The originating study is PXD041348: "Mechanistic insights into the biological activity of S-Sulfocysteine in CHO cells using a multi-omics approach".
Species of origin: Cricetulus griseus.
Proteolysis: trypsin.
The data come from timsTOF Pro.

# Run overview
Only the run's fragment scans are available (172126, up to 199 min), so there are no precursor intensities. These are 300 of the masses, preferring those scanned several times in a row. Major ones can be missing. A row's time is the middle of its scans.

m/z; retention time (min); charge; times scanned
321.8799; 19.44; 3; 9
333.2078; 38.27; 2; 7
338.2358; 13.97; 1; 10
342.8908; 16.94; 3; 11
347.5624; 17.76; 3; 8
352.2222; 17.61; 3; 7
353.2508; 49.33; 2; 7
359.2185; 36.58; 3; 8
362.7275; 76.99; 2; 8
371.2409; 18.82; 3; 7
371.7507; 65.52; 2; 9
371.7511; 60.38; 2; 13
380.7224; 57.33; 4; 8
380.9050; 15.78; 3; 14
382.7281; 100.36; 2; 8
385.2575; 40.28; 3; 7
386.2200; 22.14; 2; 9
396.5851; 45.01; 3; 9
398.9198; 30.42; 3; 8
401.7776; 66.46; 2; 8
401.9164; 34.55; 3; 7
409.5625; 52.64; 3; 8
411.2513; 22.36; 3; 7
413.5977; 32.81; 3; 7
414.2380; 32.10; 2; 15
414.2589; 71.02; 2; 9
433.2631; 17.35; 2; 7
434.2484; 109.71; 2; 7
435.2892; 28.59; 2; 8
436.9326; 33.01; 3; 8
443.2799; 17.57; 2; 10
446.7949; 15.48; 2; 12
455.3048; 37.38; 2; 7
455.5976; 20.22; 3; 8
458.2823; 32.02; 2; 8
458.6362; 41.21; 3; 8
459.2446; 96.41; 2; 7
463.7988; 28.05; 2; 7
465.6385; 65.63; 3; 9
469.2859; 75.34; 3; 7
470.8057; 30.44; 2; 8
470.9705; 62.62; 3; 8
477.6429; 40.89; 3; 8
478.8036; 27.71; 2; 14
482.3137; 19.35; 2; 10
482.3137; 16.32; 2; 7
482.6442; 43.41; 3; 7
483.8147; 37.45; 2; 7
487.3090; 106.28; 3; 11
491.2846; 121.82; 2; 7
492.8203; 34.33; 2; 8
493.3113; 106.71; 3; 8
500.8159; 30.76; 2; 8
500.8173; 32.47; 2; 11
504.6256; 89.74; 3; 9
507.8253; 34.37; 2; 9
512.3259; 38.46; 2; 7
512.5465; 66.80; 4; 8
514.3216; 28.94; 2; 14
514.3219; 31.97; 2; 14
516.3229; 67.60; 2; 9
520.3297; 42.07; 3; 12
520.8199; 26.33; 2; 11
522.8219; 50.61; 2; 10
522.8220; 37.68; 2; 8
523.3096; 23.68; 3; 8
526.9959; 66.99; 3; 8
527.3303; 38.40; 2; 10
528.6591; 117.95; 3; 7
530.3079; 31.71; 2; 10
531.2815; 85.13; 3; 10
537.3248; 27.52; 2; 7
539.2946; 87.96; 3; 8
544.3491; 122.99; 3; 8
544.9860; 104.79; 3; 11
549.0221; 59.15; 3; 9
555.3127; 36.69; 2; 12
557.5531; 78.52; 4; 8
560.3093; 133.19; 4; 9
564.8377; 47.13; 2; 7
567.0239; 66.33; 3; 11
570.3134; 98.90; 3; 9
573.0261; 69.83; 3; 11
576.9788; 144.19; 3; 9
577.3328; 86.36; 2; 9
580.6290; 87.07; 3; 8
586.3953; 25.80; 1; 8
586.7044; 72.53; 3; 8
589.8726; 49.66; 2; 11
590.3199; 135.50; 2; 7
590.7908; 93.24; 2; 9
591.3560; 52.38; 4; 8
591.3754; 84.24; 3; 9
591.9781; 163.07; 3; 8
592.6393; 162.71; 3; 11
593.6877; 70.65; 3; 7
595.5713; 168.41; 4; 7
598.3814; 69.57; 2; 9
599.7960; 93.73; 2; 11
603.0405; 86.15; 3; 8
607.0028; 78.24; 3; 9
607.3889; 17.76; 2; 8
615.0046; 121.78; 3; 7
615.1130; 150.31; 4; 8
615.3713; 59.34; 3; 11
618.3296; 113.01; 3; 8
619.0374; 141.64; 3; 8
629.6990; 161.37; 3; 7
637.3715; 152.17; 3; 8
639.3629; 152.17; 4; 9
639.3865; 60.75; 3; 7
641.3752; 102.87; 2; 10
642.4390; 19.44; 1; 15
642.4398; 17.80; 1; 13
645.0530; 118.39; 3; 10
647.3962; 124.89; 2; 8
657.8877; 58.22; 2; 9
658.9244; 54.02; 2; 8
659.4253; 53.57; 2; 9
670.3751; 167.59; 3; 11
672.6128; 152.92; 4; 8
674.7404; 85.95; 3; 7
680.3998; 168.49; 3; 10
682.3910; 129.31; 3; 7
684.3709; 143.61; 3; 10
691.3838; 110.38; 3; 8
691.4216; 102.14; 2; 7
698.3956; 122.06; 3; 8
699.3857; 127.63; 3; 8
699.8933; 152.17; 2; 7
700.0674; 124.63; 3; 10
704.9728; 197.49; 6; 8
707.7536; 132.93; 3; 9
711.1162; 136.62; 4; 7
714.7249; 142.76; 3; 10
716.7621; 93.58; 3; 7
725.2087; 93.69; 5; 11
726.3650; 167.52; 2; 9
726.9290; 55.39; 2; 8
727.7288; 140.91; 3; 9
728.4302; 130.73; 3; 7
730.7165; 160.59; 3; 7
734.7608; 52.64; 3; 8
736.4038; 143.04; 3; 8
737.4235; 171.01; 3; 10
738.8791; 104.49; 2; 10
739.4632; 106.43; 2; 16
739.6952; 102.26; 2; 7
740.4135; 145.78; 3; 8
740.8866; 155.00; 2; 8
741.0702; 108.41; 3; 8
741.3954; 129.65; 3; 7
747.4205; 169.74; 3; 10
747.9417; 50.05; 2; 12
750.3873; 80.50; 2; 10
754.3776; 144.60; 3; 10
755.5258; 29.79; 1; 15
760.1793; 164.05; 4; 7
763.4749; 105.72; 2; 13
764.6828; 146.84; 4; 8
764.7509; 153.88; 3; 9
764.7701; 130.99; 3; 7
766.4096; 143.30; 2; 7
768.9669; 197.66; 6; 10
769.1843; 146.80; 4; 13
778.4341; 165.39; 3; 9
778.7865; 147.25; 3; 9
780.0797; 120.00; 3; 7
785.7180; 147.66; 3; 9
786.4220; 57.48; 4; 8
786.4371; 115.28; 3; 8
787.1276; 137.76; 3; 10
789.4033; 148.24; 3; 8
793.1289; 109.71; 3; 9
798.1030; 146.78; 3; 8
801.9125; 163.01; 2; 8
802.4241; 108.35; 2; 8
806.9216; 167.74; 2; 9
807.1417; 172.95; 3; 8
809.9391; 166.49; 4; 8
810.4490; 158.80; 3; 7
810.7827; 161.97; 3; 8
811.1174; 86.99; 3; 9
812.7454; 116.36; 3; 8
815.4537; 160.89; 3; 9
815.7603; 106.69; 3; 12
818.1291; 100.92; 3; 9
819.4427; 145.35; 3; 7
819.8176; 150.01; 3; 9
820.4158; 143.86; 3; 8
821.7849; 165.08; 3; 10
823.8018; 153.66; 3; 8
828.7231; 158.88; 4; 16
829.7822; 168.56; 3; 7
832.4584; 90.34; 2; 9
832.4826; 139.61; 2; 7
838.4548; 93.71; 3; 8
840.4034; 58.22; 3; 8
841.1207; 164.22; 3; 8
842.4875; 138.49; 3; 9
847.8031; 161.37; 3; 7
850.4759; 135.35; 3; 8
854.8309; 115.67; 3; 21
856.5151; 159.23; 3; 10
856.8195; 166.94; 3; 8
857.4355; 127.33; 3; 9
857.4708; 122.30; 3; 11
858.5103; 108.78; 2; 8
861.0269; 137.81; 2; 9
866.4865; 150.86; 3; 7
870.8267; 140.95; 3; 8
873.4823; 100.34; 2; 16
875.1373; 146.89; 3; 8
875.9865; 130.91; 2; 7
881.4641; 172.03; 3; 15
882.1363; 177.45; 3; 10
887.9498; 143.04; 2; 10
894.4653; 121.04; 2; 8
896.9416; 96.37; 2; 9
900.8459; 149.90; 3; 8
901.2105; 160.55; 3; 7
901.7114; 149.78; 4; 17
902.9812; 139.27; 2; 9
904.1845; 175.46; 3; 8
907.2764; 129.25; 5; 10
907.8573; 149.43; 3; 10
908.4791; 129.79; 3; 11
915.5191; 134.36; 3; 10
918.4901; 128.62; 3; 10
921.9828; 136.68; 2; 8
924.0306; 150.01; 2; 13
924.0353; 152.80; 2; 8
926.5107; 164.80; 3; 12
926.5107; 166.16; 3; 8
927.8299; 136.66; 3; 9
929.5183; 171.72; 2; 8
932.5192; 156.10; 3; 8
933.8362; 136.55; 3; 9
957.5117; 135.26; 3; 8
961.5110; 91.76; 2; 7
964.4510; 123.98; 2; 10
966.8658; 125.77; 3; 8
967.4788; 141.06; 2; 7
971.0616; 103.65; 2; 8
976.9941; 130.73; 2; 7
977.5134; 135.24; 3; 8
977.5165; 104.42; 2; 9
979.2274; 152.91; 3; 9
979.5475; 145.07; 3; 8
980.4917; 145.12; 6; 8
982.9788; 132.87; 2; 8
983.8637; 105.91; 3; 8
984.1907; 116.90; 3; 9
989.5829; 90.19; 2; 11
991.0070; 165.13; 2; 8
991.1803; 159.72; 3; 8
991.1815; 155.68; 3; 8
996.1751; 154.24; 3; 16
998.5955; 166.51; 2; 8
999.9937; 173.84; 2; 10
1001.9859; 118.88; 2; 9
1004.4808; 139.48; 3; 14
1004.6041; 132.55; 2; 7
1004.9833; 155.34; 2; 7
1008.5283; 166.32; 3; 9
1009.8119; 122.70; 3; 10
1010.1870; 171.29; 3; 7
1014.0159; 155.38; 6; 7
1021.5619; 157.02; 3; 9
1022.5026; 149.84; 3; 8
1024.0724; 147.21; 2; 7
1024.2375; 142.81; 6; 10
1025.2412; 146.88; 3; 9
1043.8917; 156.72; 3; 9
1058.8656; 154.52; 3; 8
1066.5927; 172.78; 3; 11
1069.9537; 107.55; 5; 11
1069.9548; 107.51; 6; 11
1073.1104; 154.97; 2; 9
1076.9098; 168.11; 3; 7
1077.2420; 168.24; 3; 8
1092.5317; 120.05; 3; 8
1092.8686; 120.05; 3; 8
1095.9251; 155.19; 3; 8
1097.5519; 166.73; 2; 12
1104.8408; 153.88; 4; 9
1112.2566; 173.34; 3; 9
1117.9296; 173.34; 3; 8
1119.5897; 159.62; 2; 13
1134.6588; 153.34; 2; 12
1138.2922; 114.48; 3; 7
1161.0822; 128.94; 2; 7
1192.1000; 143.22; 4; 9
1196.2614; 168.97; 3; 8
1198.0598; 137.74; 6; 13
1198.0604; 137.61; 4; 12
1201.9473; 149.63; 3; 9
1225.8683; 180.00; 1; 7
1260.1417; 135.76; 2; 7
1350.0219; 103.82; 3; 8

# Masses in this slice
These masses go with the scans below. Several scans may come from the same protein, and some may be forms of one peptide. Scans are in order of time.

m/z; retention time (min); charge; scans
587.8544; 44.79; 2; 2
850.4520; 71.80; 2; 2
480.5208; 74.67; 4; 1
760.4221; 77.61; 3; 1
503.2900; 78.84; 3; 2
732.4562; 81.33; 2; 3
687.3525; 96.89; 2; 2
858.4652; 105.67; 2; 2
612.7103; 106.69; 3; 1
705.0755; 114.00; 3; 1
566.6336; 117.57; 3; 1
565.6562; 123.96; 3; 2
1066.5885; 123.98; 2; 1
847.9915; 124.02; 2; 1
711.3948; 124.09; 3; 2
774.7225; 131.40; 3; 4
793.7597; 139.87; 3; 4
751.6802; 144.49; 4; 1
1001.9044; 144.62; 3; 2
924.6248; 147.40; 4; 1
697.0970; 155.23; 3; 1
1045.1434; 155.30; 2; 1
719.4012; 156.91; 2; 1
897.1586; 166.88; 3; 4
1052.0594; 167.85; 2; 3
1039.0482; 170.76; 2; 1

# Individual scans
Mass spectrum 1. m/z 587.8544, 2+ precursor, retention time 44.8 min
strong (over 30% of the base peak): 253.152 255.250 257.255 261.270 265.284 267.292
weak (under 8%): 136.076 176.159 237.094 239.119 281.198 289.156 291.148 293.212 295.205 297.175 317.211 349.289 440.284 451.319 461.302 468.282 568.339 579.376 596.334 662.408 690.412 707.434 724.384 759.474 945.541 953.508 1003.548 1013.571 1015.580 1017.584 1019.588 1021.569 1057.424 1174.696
Peak assignments: no assignments
Possible identities: unidentified

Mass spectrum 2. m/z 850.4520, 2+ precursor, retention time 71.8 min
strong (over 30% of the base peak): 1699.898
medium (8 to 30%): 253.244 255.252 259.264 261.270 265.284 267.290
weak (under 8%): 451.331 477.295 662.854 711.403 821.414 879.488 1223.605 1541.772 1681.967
Peak assignments: 711.403 y3, 879.488 y5, 1223.605 y8, 477.295 b2, 821.414 b5, 1699.898 p
Possible identities: {"(tmtpro)-ATPSC(cam)PAEMK(tmtpro)": "90%"}

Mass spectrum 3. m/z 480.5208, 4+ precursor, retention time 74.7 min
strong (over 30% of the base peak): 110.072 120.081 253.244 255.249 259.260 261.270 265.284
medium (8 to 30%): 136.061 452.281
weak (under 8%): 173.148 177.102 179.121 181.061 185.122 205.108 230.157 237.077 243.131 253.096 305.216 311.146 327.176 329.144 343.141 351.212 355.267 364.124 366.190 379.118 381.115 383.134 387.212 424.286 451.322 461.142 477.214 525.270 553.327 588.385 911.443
Peak assignments: 451.322 y1, 588.385 y2, 452.281 b1, 553.327 b2, 911.443 b5, 424.286 a1, 110.072 immonium H, 120.081 immonium F, 305.216 whole tag
Possible identities: {"(tmtpro)-FTNEDHLAVHK(tmtpro)": "98%"}

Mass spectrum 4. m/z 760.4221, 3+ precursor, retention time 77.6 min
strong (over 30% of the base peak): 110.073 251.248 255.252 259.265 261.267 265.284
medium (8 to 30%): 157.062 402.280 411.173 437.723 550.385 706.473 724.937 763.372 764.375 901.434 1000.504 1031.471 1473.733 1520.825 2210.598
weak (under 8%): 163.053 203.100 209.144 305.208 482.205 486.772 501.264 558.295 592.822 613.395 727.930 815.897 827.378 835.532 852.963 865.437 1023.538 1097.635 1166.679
Peak assignments: 550.385 y2, 706.473 y4, 1166.679 y10, 764.375 b5, 901.434 b6, 1000.504 b7, 592.822 b9++, 815.897 b15++, 865.437 b16++, 110.073 immonium H
Possible identities: {"(tmtpro)-DGTEGHVLASSSGAGVVK(tmtpro)": "90%"}

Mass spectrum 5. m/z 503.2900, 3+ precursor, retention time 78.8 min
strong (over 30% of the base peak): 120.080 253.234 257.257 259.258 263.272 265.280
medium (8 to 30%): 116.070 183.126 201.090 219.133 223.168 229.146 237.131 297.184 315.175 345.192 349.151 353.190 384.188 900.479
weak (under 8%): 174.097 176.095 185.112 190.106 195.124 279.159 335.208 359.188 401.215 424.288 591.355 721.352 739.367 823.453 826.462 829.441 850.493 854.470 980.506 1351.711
Peak assignments: 401.215 y3, 829.441 y7, 900.479 y8, 384.188 y3-NH3, 591.355 b2-NH3, 424.288 a1, 120.080 immonium F
Possible identities: {"(tmtpro)-FRAESIVPER": "90%"}

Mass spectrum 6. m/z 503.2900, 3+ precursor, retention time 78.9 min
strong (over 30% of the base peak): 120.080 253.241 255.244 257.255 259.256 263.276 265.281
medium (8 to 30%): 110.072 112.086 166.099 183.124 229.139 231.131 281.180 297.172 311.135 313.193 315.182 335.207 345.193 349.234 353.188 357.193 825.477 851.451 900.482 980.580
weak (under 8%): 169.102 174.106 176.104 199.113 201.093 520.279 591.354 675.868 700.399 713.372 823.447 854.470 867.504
Peak assignments: 700.399 y6, 900.482 y8, 520.279 y9-NH3++, 591.354 b2-NH3, 112.086 immonium R-NH3, 120.080 immonium F
Possible identities: {"(tmtpro)-FRAESIVPER": "60%", "something unlisted": "40%"}

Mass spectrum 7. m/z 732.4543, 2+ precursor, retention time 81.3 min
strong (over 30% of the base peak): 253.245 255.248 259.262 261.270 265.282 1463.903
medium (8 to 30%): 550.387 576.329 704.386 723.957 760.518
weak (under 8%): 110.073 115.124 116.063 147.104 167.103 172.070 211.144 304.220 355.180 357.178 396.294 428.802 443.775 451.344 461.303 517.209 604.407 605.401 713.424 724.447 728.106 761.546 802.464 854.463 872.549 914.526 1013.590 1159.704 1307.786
Peak assignments: 550.387 y2, 760.518 y4, 461.303 b2, 576.329 b3, 704.386 b4, 914.526 b6, 1013.590 b7, 1463.903 p
Possible identities: {"(tmtpro)-GVDQPIVK(tmtpro)": "75%", "something unlisted": "25%"}

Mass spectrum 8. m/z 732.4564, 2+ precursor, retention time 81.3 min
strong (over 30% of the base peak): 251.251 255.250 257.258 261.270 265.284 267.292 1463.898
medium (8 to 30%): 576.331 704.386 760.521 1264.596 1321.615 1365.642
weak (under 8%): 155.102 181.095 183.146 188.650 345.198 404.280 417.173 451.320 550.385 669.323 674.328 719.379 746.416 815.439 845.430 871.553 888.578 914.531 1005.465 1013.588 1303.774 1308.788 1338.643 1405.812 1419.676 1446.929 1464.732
Peak assignments: 451.320 y1, 550.385 y2, 760.521 y4, 888.578 y5, 576.331 b3, 704.386 b4, 1013.588 b7, 871.553 y5-NH3, 1463.898 p
Possible identities: {"(tmtpro)-GVDQPIVK(tmtpro)": "55%", "something unlisted": "45%"}

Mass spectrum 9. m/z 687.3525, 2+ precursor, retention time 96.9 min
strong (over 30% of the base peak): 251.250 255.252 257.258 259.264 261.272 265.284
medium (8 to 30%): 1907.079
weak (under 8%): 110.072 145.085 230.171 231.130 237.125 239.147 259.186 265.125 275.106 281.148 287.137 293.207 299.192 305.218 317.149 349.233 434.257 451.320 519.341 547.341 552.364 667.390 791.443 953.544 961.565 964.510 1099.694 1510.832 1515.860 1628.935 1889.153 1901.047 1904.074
Peak assignments: no assignments
Possible identities: no peptide assigned

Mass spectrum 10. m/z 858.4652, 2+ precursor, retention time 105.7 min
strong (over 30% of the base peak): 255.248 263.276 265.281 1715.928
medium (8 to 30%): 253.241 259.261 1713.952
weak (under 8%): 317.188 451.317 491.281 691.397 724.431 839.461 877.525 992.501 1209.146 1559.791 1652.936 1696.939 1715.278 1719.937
Peak assignments: 451.317 y1, 724.431 y3, 839.461 y4, 491.281 b2, 691.397 b4, 992.501 b6, 1715.928 p
Possible identities: {"(tmtpro)-GEVTWDC(cam)IK(tmtpro)": "90%"}

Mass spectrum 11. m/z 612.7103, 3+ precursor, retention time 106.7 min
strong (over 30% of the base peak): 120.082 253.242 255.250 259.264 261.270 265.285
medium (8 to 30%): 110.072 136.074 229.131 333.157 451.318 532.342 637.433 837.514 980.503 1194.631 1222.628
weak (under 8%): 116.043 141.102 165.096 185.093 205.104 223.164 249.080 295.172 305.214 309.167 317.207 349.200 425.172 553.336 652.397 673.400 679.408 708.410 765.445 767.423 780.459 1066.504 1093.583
Peak assignments: no assignments
Possible identities: none found

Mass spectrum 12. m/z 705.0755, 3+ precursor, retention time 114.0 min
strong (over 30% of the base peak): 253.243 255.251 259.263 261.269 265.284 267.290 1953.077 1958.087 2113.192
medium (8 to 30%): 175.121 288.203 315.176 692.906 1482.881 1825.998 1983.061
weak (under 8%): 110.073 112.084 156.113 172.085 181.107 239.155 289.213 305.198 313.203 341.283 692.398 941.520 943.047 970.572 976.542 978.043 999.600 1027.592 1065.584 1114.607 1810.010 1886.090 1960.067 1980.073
Peak assignments: 175.121 y1, 288.203 y2, 1027.592 y9, 1114.607 y10, 999.600 b3, 692.398 b7++, 1482.881 b8, 1825.998 b11
Possible identities: {"(tmtpro)-FK(tmtpro)DSPTVVVEDLR": "90%"}

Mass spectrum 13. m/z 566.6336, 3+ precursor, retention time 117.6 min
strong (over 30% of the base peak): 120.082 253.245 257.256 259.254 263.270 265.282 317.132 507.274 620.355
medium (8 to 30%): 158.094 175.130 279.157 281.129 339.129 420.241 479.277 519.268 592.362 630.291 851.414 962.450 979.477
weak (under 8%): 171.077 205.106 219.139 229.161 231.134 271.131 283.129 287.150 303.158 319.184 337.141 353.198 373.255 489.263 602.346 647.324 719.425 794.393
Peak assignments: 519.268 y4, 647.324 y5, 794.393 y6, 851.414 y7, 979.477 y8, 420.241 b1, 507.274 b2, 620.355 b3, 719.425 b4, 158.094 y1-NH3, 630.291 y5-NH3, 962.450 y8-NH3, 489.263 b2-H2O, 602.346 b3-H2O, 479.277 a2, 592.362 a3, 120.082 immonium F
Possible identities: {"(tmtpro)-DSIVQGFQWGTR": "99%"}

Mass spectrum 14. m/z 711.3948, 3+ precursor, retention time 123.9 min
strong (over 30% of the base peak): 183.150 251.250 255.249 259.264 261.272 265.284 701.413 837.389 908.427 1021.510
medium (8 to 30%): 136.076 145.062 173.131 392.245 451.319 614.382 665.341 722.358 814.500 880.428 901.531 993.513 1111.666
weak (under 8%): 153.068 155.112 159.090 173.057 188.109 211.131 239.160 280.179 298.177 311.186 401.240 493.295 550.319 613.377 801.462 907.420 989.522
Peak assignments: 451.319 y1, 614.382 y2, 701.413 y3, 814.500 y4, 901.531 y5, 1111.666 y7, 392.245 b1, 493.295 b2, 550.319 b3, 665.341 b4, 722.358 b5, 837.389 b6, 908.427 b7, 1021.510 b8, 880.428 a7, 993.513 a8, 298.177 internal PLS, 401.240 internal LSLS, 136.076 immonium Y
Possible identities: {"(tmtpro)-STGDGDALPLSLSYK(tmtpro)": "99%"}

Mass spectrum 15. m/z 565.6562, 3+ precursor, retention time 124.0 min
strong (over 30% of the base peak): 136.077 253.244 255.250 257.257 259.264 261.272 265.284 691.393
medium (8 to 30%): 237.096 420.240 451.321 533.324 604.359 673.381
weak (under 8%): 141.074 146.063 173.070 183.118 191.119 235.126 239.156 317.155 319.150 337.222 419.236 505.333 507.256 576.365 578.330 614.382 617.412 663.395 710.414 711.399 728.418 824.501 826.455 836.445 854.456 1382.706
Peak assignments: 451.321 y1, 614.382 y2, 728.418 y3, 420.240 b1, 533.324 b2, 604.359 b3, 691.393 b4, 854.456 b5, 710.414 y3-H2O, 711.399 y3-NH3, 673.381 b4-H2O, 836.445 b5-H2O, 505.333 a2, 576.365 a3, 663.395 a4, 826.455 a5, 136.077 immonium Y
Possible identities: {"(tmtpro)-DLASYLNYK(tmtpro)": "99%"}

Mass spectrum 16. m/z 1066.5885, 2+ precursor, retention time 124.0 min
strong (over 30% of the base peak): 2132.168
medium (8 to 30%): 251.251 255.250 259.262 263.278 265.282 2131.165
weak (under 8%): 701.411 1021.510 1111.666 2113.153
The same neutral mass as scan 14, in a different charge state and at about the same time. The peaks in common include that scan's b8, y3 and y7.
Peak assignments: 701.411 y3, 1111.666 y7, 1021.510 b8, 2132.168 p
Possible identities: {"(tmtpro)-STGDGDALPLSLSYK(tmtpro)": "60%", "something unlisted": "40%"}

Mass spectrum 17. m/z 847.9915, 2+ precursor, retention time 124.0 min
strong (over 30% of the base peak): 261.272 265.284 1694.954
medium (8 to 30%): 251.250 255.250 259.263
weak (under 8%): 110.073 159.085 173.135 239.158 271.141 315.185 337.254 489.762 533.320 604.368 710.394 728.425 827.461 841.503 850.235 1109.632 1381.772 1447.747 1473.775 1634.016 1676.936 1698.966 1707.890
Same neutral mass as scan 15, in a different charge state and at about the same time. Recurring here: scan 15's b2, b3 and y3.
Peak assignments: 728.425 y3, 841.503 y4, 533.320 b2, 604.368 b3, 1694.954 p
Possible identities: {"(tmtpro)-DLASYLNYK(tmtpro)": "90%"}

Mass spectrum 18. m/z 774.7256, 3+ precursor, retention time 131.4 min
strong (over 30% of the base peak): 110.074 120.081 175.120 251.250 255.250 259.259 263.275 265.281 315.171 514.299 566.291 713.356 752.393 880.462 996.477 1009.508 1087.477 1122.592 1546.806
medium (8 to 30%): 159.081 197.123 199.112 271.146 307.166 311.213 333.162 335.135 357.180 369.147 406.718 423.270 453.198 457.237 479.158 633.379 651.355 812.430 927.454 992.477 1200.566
Peak assignments: 175.120 y1, 514.299 y4, 651.355 y5, 752.393 y6, 880.462 y7, 1009.508 y8, 1122.592 y9, 566.291 b2, 713.356 b3, 812.430 b4, 927.454 b5, 1087.477 b6, 1200.566 b7, 992.477 y8-NH3, 110.074 immonium H, 120.081 immonium F
Possible identities: {"(tmtpro)-TC(cam)FVDC(cam)LIEQTHPEIR": "99%"}

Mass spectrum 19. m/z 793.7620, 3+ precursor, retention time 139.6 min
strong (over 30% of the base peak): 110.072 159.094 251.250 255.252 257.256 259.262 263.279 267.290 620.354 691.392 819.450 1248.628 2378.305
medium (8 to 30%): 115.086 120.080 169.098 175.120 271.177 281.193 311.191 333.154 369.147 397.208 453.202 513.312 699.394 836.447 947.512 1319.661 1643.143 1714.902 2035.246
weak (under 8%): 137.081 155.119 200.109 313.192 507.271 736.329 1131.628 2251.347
Peak assignments: 175.120 y1, 513.312 y4, 699.394 y5, 836.447 y6, 1248.628 y9, 1319.661 y10, 507.271 b2, 620.354 b3, 691.392 b4, 819.450 b5, 947.512 b6, 1131.628 b8, 271.177 y2-NH3, 110.072 immonium H, 159.094 immonium W
Possible identities: {"(tmtpro)-DSIAQQIAPEWHWPQLR": "90%"}

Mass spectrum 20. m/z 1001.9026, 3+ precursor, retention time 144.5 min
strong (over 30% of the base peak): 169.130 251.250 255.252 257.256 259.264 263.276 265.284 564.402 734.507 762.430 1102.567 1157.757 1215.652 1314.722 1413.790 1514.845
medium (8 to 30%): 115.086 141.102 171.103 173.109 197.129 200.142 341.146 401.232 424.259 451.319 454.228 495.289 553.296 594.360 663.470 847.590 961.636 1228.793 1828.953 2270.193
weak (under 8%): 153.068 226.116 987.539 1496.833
Peak assignments: 451.319 y1, 564.402 y2, 663.470 y3, 734.507 y4, 847.590 y5, 961.636 y6, 1157.757 y8, 1228.793 y9, 762.430 b4, 987.539 b6, 1102.567 b7, 1215.652 b8, 1314.722 b9, 1413.790 b10, 1514.845 b11, 2270.193 b18, 1496.833 b11-H2O, 1828.953 b14-H2O, 197.129 internal PV, 226.116 internal PQ, 341.146 internal PQD, 454.228 internal PQDL, 495.289 internal PVNIA, 553.296 internal PQDLV, 594.360 internal PVNIAV
Possible identities: {"(ac)-ASEK(tmtpro)PQDLVVTC(cam)TAPVNIAVIK(tmtpro)": "99%"}

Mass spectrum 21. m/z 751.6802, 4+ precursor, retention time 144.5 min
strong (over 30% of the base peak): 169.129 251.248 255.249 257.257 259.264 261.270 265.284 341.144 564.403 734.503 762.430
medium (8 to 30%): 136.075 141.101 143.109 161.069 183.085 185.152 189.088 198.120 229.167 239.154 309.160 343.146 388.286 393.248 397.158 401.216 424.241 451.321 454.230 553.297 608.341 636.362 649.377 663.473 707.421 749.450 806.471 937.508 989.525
The same neutral mass as scan 20, at another charge and at about the same time. The peaks in common include that scan's b4, y1, y2, y3 and y4.
Peak assignments: 451.321 y1, 564.403 y2, 663.473 y3, 734.503 y4, 762.430 b4
Possible identities: {"(ac)-ASEK(tmtpro)PQDLVVTC(cam)TAPVNIAVIK(tmtpro)": "90%"}

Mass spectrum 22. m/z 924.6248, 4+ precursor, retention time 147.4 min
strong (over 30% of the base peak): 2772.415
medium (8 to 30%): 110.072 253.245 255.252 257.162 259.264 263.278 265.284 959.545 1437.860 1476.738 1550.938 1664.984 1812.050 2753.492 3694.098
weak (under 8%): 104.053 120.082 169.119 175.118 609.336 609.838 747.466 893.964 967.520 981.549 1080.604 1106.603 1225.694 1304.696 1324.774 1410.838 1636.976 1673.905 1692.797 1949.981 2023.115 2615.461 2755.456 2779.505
Peak assignments: no assignments
Possible identities: none found
Part of the spectrum fits: (tmtpro)-DK(tmtpro)FPEVIINFPDPAQK(tmtpro) [z=3] - 747.466 y4, 959.545 y6, 1324.774 b6, 1437.860 b7, 1550.938 b8, 1664.984 b9, 1812.050 b10

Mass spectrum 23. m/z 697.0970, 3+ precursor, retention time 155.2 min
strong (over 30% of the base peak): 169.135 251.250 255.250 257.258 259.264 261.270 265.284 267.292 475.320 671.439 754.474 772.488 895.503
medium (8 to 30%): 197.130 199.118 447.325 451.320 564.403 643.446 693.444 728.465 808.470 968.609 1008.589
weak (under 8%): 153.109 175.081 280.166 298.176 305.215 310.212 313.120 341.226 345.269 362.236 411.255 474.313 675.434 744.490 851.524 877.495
Peak assignments: 451.320 y1, 564.403 y2, 693.444 y3, 808.470 y4, 895.503 y5, 1008.589 y6, 362.236 b1, 475.320 b2, 671.439 b4, 772.488 b5, 968.609 b7, 675.434 y3-H2O, 877.495 y5-H2O, 754.474 b5-H2O, 851.524 b6-H2O, 447.325 a2, 643.446 a4, 744.490 a5, 280.166 internal PVT-H2O, 298.176 internal PVT, 310.212 internal LPV, 305.215 whole tag
Possible identities: {"(tmtpro)-GLPVTPVLLSDELK(tmtpro)": "99%"}

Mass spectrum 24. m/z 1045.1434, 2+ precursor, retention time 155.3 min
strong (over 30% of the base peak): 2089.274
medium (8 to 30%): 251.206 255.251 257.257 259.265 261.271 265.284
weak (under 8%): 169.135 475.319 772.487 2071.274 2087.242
Peak assignments: 475.319 b2, 772.487 b5, 2089.274 p
Possible identities: {"(tmtpro)-GLPVTPVLLSDELK(tmtpro)": "60%", "something unlisted": "40%"}

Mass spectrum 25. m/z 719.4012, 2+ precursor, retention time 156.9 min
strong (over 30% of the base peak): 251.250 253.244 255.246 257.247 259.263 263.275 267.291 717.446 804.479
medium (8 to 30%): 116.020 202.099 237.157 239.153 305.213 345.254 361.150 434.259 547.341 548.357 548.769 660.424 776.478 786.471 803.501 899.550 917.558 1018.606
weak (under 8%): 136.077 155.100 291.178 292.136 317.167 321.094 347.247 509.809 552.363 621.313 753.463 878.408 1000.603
Peak assignments: 292.136 y2, 434.259 b1, 547.341 b2, 660.424 b3, 717.446 b4, 804.479 b5, 917.558 b6, 1018.606 b7, 786.471 b5-H2O, 899.550 b6-H2O, 1000.603 b7-H2O, 776.478 a5, 305.213 whole tag
Possible identities: {"(tmtpro)-ELLGSLTQC(cam)L": "99%"}

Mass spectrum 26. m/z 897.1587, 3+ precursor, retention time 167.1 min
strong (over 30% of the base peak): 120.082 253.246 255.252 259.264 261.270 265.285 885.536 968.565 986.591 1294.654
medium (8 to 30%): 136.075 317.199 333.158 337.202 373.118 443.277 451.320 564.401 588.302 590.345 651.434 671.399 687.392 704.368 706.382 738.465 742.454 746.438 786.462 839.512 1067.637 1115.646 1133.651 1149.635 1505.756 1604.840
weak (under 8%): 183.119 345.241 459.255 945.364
Peak assignments: 451.320 y1, 564.401 y2, 651.434 y3, 738.465 y4, 839.512 y5, 968.565 y6, 1067.637 y7, 590.345 b3, 687.392 b4, 786.462 b5, 885.536 b6, 986.591 b7, 1133.651 b8, 1115.646 b8-H2O, 1505.756 b11-H2O, 1604.840 b12-H2O, 120.082 immonium F
Possible identities: {"(tmtpro)-VADPVVTFC(cam)ETVVETSSLK(tmtpro)": "99%"}

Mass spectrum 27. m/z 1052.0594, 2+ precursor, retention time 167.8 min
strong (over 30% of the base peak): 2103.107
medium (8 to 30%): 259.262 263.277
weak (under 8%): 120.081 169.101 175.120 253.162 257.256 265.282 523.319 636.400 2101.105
Peak assignments: 175.120 y1, 523.319 b2, 636.400 b3, 2103.107 p, 120.081 immonium F
Possible identities: {"(tmtpro)-AFIPAIDSFGFETDLR": "60%", "something unlisted": "40%"}

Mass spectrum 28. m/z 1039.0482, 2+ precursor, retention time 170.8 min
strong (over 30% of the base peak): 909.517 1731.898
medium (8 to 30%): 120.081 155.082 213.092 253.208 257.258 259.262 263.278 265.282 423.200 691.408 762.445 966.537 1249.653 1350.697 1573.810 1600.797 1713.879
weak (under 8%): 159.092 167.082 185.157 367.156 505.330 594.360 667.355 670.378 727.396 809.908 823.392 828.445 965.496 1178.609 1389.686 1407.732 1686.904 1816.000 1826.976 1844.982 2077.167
Peak assignments: 670.378 y6, 727.396 y7, 828.445 y8, 505.330 b2, 691.408 b3, 762.445 b4, 909.517 b5, 966.537 b6, 1178.609 b8, 1249.653 b9, 1350.697 b10, 1407.732 b11, 1731.898 b14, 1844.982 b15, 1600.797 b13-H2O, 1713.879 b14-H2O, 1826.976 b15-H2O, 155.082 internal GP, 120.081 immonium F, 159.092 immonium W
Possible identities: {"(tmtpro)-SIWAFGPDATGPNILVD": "99%"}

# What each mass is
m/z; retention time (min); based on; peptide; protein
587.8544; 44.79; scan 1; no label; -
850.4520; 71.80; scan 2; (tmtpro)-ATPSC(cam)PAEMK(tmtpro); Tmem214
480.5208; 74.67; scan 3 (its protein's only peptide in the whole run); (tmtpro)-FTNEDHLAVHK(tmtpro); Atf2 (rests on one peptide)
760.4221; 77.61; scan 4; (tmtpro)-DGTEGHVLASSSGAGVVK(tmtpro); Wnk1
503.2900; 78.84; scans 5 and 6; (tmtpro)-FRAESIVPER; Mvd
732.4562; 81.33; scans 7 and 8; (tmtpro)-GVDQPIVK(tmtpro) (uncertain); Eftud2, if the peptide is right
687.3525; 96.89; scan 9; no label; -
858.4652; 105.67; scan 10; (tmtpro)-GEVTWDC(cam)IK(tmtpro); Tmem214
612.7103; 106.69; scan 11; no label; -
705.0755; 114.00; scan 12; (tmtpro)-FK(tmtpro)DSPTVVVEDLR; Arf-GAP with coiled-coil, ANK repeat and PH domain-containing protein (G3GSJ5)
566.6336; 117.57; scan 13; (tmtpro)-DSIVQGFQWGTR; Eftud2
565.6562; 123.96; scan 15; (tmtpro)-DLASYLNYK(tmtpro); Tmem214
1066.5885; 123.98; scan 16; (tmtpro)-STGDGDALPLSLSYK(tmtpro) (uncertain); Mvd, if the peptide is right
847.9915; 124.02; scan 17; (tmtpro)-DLASYLNYK(tmtpro); Tmem214
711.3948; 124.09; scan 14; (tmtpro)-STGDGDALPLSLSYK(tmtpro); Mvd
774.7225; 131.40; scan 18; (tmtpro)-TC(cam)FVDC(cam)LIEQTHPEIR; Eftud2
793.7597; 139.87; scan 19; (tmtpro)-DSIAQQIAPEWHWPQLR; Mvd
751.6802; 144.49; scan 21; (ac)-ASEK(tmtpro)PQDLVVTC(cam)TAPVNIAVIK(tmtpro); Mvd
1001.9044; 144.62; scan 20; (ac)-ASEK(tmtpro)PQDLVVTC(cam)TAPVNIAVIK(tmtpro); Mvd
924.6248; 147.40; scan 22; no label; -
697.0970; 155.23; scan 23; (tmtpro)-GLPVTPVLLSDELK(tmtpro); Mvd
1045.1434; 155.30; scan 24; (tmtpro)-GLPVTPVLLSDELK(tmtpro) (uncertain); Mvd, if the peptide is right
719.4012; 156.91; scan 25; (tmtpro)-ELLGSLTQC(cam)L; Tmem214
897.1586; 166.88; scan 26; (tmtpro)-VADPVVTFC(cam)ETVVETSSLK(tmtpro); Eftud2
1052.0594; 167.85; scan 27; (tmtpro)-AFIPAIDSFGFETDLR (uncertain); Eftud2, if the peptide is right
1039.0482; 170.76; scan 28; (tmtpro)-SIWAFGPDATGPNILVD; Eftud2

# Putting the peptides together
- Scans 2, 10, 15, 17 and 25: 4 peptides of Transmembrane protein 214 (Tmem214, A0A8C2MYY7). These scans cover residues 143-151, 372-381, 383-392 and 646-654 of its 686 residues.
- Scans 5, 14, 19, 20, 21 and 23: 5 peptides of Diphosphomevalonate decarboxylase (Mvd, G3GRT8). These scans cover residues 2-23, 96-110, 181-197, 228-237 and 343-356 of its 401 residues. Scans 6, 16 and 24 may belong here too.
- Scans 13, 18, 26 and 28: 4 peptides of 116 kDa U5 small nuclear ribonucleoprotein component (Eftud2, G3HLL4). These scans cover residues 143-158, 655-673, 731-747 and 764-775 of its 972 residues. Scans 7, 8 and 27 may belong here too.